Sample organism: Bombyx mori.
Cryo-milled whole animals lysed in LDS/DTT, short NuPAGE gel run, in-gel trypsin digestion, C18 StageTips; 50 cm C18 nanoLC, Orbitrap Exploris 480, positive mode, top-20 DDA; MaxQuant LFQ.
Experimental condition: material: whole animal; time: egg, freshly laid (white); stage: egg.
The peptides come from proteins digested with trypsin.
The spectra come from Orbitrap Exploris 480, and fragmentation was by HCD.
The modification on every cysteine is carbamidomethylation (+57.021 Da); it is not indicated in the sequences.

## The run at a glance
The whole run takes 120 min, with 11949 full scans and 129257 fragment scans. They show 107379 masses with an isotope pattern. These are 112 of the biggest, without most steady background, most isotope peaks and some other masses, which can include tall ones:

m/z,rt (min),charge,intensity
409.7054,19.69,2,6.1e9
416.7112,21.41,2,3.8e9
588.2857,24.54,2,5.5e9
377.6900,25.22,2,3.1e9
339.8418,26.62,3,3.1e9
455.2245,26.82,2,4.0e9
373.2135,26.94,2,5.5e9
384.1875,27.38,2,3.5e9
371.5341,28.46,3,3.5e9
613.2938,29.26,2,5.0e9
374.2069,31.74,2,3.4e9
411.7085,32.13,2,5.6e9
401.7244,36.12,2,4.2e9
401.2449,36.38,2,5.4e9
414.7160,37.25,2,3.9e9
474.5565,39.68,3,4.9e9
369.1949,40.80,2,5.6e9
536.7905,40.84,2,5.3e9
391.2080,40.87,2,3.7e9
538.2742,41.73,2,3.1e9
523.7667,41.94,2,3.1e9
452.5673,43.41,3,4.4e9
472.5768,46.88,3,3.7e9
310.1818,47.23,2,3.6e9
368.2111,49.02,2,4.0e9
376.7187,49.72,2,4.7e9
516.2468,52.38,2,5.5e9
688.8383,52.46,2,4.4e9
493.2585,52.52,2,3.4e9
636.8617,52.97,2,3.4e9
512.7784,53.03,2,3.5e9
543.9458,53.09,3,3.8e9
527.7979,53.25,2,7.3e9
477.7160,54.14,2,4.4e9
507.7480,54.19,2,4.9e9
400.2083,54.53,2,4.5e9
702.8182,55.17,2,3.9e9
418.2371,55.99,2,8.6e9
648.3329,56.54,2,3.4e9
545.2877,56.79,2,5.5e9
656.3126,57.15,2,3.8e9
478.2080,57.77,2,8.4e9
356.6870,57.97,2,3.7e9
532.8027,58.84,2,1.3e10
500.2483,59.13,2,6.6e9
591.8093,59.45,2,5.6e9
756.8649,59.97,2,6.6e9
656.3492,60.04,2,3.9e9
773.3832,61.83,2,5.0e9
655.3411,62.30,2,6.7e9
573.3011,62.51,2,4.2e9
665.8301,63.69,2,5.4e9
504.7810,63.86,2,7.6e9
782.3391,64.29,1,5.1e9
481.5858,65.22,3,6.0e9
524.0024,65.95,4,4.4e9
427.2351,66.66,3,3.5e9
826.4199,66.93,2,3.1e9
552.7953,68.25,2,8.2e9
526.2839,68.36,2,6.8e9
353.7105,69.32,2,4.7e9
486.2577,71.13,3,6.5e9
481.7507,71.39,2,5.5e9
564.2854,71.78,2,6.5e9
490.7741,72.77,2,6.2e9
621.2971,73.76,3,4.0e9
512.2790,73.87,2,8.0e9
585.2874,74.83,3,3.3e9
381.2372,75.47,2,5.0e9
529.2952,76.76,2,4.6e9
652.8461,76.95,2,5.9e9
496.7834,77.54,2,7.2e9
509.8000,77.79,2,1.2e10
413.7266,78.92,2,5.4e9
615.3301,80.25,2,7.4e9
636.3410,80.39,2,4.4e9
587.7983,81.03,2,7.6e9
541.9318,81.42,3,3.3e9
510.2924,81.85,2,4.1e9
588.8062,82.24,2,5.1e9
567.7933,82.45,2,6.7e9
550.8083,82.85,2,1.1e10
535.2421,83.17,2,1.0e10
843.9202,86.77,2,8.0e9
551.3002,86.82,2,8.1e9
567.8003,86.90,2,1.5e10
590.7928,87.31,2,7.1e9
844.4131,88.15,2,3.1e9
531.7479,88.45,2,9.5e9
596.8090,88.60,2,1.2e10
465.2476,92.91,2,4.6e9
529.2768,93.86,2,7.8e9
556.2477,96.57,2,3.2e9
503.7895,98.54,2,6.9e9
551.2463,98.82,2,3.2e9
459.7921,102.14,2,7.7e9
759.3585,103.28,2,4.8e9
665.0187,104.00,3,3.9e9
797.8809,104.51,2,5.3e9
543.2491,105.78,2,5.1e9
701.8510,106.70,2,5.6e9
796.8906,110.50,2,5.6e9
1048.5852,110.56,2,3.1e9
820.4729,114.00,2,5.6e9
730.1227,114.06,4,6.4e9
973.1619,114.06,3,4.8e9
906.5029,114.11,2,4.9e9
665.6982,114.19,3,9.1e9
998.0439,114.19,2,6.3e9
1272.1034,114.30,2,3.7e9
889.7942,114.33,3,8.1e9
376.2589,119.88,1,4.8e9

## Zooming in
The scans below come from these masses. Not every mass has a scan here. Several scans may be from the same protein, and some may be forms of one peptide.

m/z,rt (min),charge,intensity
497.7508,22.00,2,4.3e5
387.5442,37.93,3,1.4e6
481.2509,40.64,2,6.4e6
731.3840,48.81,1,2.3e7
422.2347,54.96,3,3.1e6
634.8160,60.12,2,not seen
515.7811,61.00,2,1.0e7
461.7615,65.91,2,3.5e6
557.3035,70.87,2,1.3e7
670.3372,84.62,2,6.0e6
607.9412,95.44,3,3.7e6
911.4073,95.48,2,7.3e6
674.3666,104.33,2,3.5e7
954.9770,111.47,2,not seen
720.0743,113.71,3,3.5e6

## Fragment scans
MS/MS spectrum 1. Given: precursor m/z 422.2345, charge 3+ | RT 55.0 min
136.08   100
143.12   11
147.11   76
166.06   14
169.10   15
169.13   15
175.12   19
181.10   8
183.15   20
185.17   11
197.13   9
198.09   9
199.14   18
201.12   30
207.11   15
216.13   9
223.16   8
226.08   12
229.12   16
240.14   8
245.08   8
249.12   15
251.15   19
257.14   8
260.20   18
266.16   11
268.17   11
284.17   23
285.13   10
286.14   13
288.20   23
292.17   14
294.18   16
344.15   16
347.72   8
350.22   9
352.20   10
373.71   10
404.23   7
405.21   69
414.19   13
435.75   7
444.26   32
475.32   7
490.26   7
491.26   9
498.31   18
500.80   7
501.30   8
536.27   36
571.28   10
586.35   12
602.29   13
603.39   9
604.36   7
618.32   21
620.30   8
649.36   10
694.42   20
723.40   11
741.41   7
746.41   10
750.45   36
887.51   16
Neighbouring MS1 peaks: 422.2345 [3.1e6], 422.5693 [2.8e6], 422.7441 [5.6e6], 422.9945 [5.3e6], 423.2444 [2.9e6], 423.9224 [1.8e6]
Ions assigned: 147.11 y1+, 284.17 y2+, 498.31 y4+, 694.42 y6+, 347.72 y6++, 229.12 b2+, 344.15 b3+, 571.28 b5+, 266.16 y2-H2O+, 201.12 a2+, 352.20 int TIH
Call: VEDLNPVTIHK (0.99)
Further peaks fit a co-eluting peptide: YKEPAVIHFQSKLK/4 at m/z 422.74, with 260.20 y2+, 292.17 b2+, 475.32 y4+, 603.39 y5+, 750.45 y6+, 887.51 y7+

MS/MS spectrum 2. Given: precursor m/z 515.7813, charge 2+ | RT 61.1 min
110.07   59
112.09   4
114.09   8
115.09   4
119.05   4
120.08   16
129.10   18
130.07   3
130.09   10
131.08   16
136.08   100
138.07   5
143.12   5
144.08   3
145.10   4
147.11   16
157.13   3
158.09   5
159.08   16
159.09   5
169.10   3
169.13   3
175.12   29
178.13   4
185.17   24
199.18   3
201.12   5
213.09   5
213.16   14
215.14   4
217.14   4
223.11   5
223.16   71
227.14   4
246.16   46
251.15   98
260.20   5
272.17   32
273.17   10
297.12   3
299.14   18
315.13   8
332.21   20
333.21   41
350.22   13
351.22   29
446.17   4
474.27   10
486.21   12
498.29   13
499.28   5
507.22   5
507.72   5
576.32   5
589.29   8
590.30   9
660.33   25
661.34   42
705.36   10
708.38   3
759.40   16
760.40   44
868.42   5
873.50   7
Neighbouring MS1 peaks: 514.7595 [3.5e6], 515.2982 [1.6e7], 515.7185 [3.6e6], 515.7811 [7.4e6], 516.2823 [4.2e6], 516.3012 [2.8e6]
Ions assigned: 175.12 y1+, 246.16 y2+, 474.27 y4+, 589.29 y5+, 660.33 y6+, 759.40 y7+, 159.08 b2+, 158.09 y1-NH3+, 131.08 a2+, 112.09 imm(R-NH3)
Call: SAIVADIDAR (0.99)

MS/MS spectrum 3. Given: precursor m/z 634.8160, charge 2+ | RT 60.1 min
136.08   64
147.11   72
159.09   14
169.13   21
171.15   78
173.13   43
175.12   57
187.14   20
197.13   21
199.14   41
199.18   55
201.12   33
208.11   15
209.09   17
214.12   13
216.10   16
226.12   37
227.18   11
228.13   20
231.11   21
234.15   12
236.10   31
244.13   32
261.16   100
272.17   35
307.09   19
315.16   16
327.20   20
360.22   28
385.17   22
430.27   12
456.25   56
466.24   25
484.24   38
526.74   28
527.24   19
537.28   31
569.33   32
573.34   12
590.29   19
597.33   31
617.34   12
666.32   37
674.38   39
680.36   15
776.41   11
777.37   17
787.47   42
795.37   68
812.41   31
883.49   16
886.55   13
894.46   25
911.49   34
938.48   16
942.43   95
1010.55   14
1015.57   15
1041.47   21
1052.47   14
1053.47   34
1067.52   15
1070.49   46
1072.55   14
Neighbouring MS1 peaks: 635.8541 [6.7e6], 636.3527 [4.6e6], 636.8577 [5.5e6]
Ions assigned: 175.12 y1+, 466.24 y3+, 537.28 y4+, 666.32 y5+, 795.37 y6+, 942.43 y7+, 1070.49 y8+, 199.14 b2+, 327.20 b3+, 1053.47 y8-NH3+, 526.74 y8-H2O++, 527.24 y8-NH3++, 171.15 a2+, 136.08 imm(Y)
Call: VVQFEEAYQR (0.99)

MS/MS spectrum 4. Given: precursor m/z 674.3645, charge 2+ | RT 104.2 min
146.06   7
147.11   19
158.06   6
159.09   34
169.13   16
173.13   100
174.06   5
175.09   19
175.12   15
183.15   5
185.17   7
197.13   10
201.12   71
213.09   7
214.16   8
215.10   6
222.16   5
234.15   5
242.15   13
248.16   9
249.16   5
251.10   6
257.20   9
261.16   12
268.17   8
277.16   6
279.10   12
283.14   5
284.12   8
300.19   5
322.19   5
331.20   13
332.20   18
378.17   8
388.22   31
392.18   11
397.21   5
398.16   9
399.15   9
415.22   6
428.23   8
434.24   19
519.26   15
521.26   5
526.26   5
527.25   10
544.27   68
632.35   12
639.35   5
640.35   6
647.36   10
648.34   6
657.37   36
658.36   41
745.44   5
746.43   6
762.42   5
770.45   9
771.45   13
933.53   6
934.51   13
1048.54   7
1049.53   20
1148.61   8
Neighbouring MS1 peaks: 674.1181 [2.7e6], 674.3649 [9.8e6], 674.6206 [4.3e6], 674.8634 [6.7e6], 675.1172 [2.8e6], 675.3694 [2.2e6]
Ions assigned: 147.11 y1+, 261.16 y2+, 332.20 y3+, 544.27 y5+, 657.37 y6+, 770.45 y7+, 1048.54 y9+, 201.12 b2+, 300.19 b3+, 415.22 b4+, 526.26 y5-H2O+, 527.25 y5-NH3+, 639.35 y6-H2O+, 640.35 y6-NH3+, 397.21 b4-H2O+, 173.13 a2+, 213.09 int PD, 215.10 int VD, 251.10 int DY-CO, 277.16 int YL, 279.10 int DY, 284.12 int PDA, 378.17 int VDY, 392.18 int DYL
Call: SLVDYLLPDANK (0.99)

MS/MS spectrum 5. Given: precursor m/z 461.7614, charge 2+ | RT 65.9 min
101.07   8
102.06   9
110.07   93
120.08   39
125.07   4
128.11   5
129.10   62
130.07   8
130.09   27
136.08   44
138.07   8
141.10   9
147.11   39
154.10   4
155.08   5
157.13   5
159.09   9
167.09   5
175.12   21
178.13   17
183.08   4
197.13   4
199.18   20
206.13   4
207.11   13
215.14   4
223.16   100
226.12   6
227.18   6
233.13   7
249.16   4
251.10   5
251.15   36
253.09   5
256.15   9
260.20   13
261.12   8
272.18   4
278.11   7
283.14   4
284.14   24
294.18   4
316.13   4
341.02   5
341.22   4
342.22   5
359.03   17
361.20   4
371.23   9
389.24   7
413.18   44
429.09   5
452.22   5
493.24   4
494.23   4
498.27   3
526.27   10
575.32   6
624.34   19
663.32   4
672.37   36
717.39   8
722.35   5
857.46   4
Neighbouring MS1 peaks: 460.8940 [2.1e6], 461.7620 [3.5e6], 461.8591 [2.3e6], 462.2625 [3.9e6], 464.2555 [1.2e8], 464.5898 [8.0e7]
Ions assigned: 147.11 y1+, 260.20 y2+, 389.24 y3+, 575.32 y4+, 672.37 y5+, 251.15 b2+, 129.10 y1-H2O+, 130.09 y1-NH3+, 371.23 y3-H2O+, 223.16 a2+, 256.15 int PW-CO, 284.14 int PW, 316.13 int WE, 413.18 int PWE, 526.27 int IPWE, 102.06 imm(E), 110.07 imm(H), 159.09 imm(W)
Call: HIPWELK (0.99)

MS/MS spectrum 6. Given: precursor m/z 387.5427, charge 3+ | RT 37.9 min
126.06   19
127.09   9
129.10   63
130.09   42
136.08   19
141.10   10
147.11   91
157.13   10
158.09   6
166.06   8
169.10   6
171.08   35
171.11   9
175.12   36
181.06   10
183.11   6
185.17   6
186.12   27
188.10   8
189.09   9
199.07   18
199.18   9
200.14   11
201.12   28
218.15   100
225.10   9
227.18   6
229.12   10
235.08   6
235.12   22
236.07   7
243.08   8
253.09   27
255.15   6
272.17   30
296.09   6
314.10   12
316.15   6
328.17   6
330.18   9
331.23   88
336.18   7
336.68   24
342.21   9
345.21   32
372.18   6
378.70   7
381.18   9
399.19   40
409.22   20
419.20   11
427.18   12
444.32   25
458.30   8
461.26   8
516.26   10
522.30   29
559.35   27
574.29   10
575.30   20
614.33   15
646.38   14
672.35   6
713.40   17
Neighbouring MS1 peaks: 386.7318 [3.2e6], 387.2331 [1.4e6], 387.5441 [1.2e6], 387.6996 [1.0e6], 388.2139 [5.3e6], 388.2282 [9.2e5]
Ions assigned: 175.12 y1+, 272.17 y2+, 614.33 y6+, 713.40 y7+, 158.09 y1-NH3+, 255.15 y2-NH3+, 672.35 b7-NH3+, 336.18 b7-H2O++, 336.68 b7-NH3++, 186.12 a2+
Call: NVPHVAAAEPR (0.90)
Further peaks fit a co-eluting peptide: ESDILAK/2 at m/z 388.21, with 147.11 y1+, 218.15 y2+, 331.23 y3+, 444.32 y4+, 559.35 y5+, 646.38 y6+

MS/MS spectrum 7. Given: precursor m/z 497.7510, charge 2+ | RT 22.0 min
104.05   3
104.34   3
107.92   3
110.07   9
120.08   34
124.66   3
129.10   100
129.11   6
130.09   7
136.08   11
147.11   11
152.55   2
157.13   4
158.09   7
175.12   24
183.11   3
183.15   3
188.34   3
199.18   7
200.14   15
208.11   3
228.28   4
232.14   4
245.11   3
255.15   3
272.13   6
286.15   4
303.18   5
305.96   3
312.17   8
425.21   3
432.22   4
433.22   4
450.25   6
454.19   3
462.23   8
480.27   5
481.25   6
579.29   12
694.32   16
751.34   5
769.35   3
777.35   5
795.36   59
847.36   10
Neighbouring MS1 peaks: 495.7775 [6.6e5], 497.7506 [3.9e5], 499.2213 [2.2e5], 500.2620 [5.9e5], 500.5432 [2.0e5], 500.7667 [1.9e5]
Ions assigned: 175.12 y1+, 303.18 y2+, 450.25 y3+, 579.29 y4+, 694.32 y5+, 795.36 y6+, 462.23 y7++, 200.14 b2+, 158.09 y1-NH3+, 286.15 y2-NH3+, 433.22 y3-NH3+, 777.35 y6-H2O+, 183.11 b2-NH3+, 120.08 imm(F), 129.11 imm(R)
Call: AKTDEFQR (0.99)

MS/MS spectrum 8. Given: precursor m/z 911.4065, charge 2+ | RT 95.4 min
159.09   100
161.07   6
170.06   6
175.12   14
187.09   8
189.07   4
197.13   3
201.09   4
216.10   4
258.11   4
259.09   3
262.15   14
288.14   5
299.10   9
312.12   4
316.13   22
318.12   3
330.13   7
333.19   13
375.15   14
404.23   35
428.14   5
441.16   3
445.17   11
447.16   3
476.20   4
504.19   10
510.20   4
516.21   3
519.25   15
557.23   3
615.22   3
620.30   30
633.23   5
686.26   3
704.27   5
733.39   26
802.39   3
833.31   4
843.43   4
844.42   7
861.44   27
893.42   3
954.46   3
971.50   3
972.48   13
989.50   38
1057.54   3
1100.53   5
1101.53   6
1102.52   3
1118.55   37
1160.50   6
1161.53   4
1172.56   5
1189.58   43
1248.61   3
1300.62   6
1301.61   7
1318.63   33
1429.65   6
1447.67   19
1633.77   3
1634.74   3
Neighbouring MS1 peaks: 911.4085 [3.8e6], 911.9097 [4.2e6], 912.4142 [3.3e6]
Ions assigned: 175.12 y1+, 262.15 y2+, 333.19 y3+, 404.23 y4+, 519.25 y5+, 620.30 y6+, 733.39 y7+, 861.44 y8+, 989.50 y9+, 1118.55 y10+, 1189.58 y11+, 1318.63 y12+, 1447.67 y13+, 189.07 b2+, 375.15 b3+, 504.19 b4+, 633.23 b5+, 704.27 b6+, 833.31 b7+, 843.43 y8-H2O+, 844.42 y8-NH3+, 971.50 y9-H2O+, 972.48 y9-NH3+, 1100.53 y10-H2O+, 1172.56 y11-NH3+, 1300.62 y12-H2O+, 1301.61 y12-NH3+, 1429.65 y13-H2O+, 615.22 b5-H2O+, 686.26 b6-H2O+, 161.07 a2+, 476.20 a4+, 201.09 int EA, 258.11 int EQ, 259.09 int EE, 288.14 int WE-CO, 312.12 int EEA-H2O, 316.13 int WE, 330.13 int EEA, 445.17 int WEE, 516.21 int WEEA, 159.09 imm(W), 1101.53 y10-H2O+ isotope
Call: GMWEEAEQQLTDAASR (0.99)

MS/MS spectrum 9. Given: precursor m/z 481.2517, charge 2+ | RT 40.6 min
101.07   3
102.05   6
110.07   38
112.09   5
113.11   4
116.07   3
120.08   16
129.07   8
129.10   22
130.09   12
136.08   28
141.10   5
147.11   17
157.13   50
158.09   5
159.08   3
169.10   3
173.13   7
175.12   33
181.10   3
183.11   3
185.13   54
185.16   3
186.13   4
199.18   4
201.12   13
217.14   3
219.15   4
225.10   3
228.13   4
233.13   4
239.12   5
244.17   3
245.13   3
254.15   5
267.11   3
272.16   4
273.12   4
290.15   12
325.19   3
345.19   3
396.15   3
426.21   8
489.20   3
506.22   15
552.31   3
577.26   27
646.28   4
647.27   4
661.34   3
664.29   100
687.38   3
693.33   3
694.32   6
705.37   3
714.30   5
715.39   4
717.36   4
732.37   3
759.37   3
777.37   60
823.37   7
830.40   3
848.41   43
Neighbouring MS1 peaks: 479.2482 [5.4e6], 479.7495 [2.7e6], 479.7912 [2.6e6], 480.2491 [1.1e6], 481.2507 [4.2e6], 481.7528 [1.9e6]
Ions assigned: 175.12 y1+, 290.15 y2+, 506.22 y4+, 577.26 y5+, 664.29 y6+, 777.37 y7+, 848.41 y8+, 185.13 b2+, 158.09 y1-NH3+, 273.12 y2-NH3+, 489.20 y4-NH3+, 646.28 y6-H2O+, 647.27 y6-NH3+, 759.37 y7-H2O+, 830.40 y8-H2O+, 157.13 a2+, 159.08 int SA, 173.13 int IS-CO, 183.11 int IS-H2O, 201.12 int IS, 254.15 int AIS-H2O, 272.16 int AIS, 102.05 imm(E), 112.09 imm(R-NH3)
Call: IAISASEDR (0.99)

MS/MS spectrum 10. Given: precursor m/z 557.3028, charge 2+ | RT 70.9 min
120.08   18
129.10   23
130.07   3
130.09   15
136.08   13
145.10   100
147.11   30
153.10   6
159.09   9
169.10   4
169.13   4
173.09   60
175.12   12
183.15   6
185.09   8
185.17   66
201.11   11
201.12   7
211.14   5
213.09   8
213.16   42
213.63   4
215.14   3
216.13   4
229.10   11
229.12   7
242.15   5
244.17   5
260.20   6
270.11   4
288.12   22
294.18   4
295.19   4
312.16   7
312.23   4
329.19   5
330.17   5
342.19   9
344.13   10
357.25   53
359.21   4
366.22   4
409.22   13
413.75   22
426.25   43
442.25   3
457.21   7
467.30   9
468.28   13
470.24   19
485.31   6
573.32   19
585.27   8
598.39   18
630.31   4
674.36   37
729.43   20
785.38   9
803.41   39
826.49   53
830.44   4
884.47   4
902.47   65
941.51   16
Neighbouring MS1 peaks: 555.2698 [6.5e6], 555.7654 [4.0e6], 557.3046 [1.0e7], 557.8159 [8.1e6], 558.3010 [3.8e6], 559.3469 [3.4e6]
Ions assigned: 147.11 y1+, 260.20 y2+, 357.25 y3+, 485.31 y4+, 598.39 y5+, 729.43 y6+, 826.49 y7+, 413.75 y7++, 941.51 y8+, 173.09 b2+, 288.12 b3+, 129.10 y1-H2O+, 130.09 y1-NH3+, 467.30 y4-H2O+, 468.28 y4-NH3+, 270.11 b3-H2O+, 145.10 a2+, 183.15 int PL-CO, 185.09 int DP-CO, 201.11 int PM-CO, 211.14 int PL, 213.09 int DP, 229.10 int PM, 242.15 int LQ, 342.19 int PML, 344.13 int DPM, 457.21 int DPML, 470.24 int PMLQ
Call: TADPMLQPLK (0.99)
Further peaks fit a co-eluting peptide: VIVETFPPGR/2 at m/z 557.81, with 175.12 y1+, 213.16 b2+, 312.23 b3+, 329.19 y3+, 426.25 y4+, 573.32 y5+, 674.36 y6+, 803.41 y7+, 902.47 y8+

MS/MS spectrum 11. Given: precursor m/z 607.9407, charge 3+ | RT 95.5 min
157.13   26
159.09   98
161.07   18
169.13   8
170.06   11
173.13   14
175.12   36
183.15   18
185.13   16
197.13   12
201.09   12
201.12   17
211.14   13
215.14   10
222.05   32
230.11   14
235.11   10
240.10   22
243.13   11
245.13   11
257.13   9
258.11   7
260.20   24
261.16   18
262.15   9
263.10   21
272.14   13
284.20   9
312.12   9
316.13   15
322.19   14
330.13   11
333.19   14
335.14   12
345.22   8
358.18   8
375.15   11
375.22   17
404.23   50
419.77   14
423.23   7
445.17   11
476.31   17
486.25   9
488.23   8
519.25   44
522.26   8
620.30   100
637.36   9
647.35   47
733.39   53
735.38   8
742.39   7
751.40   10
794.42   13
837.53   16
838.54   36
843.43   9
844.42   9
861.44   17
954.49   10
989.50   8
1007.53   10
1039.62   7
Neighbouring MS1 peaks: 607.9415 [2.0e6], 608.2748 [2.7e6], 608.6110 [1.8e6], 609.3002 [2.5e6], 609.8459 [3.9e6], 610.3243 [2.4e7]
Same neutral mass as scan 8, in a different charge state and at about the same time. The peaks in common include that scan's y2+, y3+, y4+, y5+, y6+, y7+, y8+ and y9+.
Ions assigned: 175.12 y1+, 262.15 y2+, 333.19 y3+, 404.23 y4+, 519.25 y5+, 620.30 y6+, 733.39 y7+, 861.44 y8+, 989.50 y9+, 375.15 b3+, 245.13 y2-NH3+, 843.43 y8-H2O+, 844.42 y8-NH3+, 486.25 y9-H2O++, 161.07 a2+, 197.13 int LT-H2O, 201.09 int EA, 215.14 int LT, 230.11 int AAS, 240.10 int EQ-H2O, 257.13 int QQ, 258.11 int EQ, 312.12 int EEA-H2O, 330.13 int EEA, 159.09 imm(W)
Call: GMWEEAEQQLTDAASR (0.99)

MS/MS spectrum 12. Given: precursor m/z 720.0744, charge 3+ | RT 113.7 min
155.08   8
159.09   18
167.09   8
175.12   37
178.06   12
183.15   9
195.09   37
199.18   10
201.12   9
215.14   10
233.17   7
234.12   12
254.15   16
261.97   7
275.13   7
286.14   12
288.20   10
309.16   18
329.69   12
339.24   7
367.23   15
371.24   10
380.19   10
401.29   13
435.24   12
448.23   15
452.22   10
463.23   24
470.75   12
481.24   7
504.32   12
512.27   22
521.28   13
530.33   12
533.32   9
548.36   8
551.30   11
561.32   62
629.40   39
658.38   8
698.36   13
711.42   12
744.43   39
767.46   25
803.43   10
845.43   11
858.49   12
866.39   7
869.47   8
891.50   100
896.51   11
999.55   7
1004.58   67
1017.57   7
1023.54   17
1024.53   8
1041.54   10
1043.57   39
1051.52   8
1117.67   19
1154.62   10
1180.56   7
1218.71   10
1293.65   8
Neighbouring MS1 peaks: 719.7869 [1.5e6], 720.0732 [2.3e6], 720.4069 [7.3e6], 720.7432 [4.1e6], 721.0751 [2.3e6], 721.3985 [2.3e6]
Ions assigned: 175.12 y1+, 288.20 y2+, 401.29 y3+, 530.33 y4+, 629.40 y5+, 744.43 y6+, 891.50 y7+, 1004.58 y8+, 1117.67 y9+, 1218.71 y10+, 195.09 b2+, 448.23 b5+, 561.32 b6+, 658.38 b7+, 329.69 b7++, 869.47 b9+, 435.24 b9++, 470.75 b10++, 1041.54 b11+, 521.28 b11++, 1154.62 b12+, 1023.54 b11-H2O+, 1024.53 b11-NH3+, 512.27 b11-H2O++, 167.09 a2+, 533.32 a6+, 155.08 int PG, 215.14 int TL, 254.15 int PGV, 309.16 int PPN, 367.23 int PGVI, 380.19 int PPNA, 481.24 int PPNAT
Call: GHPGVIPPNATLIFDVELLR (0.99)

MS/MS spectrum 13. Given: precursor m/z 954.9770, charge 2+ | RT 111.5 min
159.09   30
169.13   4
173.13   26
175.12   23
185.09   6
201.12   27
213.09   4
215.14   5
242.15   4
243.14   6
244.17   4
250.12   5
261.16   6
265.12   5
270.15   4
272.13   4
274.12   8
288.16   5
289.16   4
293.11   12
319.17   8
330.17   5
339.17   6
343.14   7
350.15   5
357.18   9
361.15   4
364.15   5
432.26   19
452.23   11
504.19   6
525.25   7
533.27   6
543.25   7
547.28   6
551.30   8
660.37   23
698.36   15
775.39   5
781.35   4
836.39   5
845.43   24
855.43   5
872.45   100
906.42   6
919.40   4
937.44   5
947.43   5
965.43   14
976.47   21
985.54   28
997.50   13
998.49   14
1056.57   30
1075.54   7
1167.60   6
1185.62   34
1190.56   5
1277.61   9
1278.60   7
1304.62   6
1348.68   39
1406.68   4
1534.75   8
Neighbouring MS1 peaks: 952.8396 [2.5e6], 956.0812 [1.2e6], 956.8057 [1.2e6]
Ions assigned: 175.12 y1+, 319.17 y3+, 432.26 y4+, 547.28 y5+, 660.37 y6+, 775.39 y7+, 872.45 y8+, 985.54 y9+, 1056.57 y10+, 1185.62 y11+, 1348.68 y12+, 1534.75 y13+, 201.12 b2+, 288.16 b3+, 855.43 y8-NH3+, 1167.60 y11-H2O+, 270.15 b3-H2O+, 357.18 b4-H2O+, 543.25 b5-H2O+, 173.13 a2+, 185.09 int PD-CO, 213.09 int PD, 265.12 int YE-CO, 274.12 int SW, 293.11 int YE, 343.14 int SSW-H2O, 361.15 int SSW, 364.15 int YEA, 159.09 imm(W)
Call: SLSSWYEALPDLDISGR (0.90)

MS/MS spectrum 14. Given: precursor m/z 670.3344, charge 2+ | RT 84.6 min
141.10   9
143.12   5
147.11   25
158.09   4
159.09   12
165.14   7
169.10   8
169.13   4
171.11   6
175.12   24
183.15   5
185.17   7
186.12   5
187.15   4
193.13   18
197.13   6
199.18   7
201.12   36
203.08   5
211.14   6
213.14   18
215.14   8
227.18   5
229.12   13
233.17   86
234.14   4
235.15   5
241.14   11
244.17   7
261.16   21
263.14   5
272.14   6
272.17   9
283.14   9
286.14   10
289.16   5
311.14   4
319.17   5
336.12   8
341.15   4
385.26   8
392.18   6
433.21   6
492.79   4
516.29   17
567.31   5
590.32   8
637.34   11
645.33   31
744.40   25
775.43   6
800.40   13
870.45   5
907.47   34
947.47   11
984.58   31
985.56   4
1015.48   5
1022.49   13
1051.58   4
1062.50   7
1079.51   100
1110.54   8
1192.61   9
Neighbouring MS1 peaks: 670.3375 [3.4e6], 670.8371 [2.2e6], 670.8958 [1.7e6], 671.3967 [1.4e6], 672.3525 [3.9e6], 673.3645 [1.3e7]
Ions assigned: 175.12 y1+, 289.16 y2+, 516.29 y4+, 645.33 y5+, 744.40 y6+, 907.47 y7+, 1022.49 y8+, 1079.51 y9+, 1192.61 y10+, 261.16 b2+, 433.21 b4+, 158.09 y1-NH3+, 272.14 y2-NH3+, 1062.50 y9-NH3+, 233.17 a2+, 143.12 int LG-CO, 171.11 int LG, 201.12 int VE-CO, 229.12 int VE, 235.15 int YV-CO, 263.14 int YV, 286.14 int LGD, 336.12 int GDY, 392.18 int YVE
Call: FLGDYVENLNR (0.99)

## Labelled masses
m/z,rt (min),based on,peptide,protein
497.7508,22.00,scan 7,AKTDEFQR,COPE
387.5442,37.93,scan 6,NVPHVAAAEPR,Vacuolar protein sorting-associated protein 13 (A0A8R2LXK8)
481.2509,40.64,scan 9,IAISASEDR,Vacuolar protein sorting-associated protein 13 (A0A8R2LXK8)
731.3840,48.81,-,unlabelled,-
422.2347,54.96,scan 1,VEDLNPVTIHK,Vacuolar protein sorting-associated protein 13 (A0A8R2LXK8)
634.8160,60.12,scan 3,VVQFEEAYQR,Vacuolar protein sorting-associated protein 13 (A0A8R2LXK8)
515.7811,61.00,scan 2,SAIVADIDAR,COPE
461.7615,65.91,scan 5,HIPWELK,Vacuolar protein sorting-associated protein 13 (A0A8R2LXK8)
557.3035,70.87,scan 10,TADPMLQPLK,COPE
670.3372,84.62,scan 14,FLGDYVENLNR,Vacuolar protein sorting-associated protein 13 (A0A8R2LXK8)
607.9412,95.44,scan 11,GMWEEAEQQLTDAASR,COPE
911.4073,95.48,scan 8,GMWEEAEQQLTDAASR,COPE
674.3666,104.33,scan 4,SLVDYLLPDANK,COPE
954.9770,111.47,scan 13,SLSSWYEALPDLDISGR,Vacuolar protein sorting-associated protein 13 (A0A8R2LXK8)
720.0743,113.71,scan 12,GHPGVIPPNATLIFDVELLR,peptidylprolyl isomerase (Q1HPH9)

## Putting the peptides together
- Scans 1, 3, 5, 6, 9, 13 and 14: 7 peptides of Vacuolar protein sorting-associated protein 13 (A0A8R2LXK8). These scans cover residues 14-24, 780-788, 1103-1113, 1297-1313, 1838-1844, 2041-2051 and 2678-2687 of its 3273 residues.
- Scans 2, 4, 7, 8, 10 and 11: 5 peptides of Coatomer subunit epsilon (COPE, D2Y4R6). These scans cover residues 67-98, 222-237 and 284-291 of its 302 residues.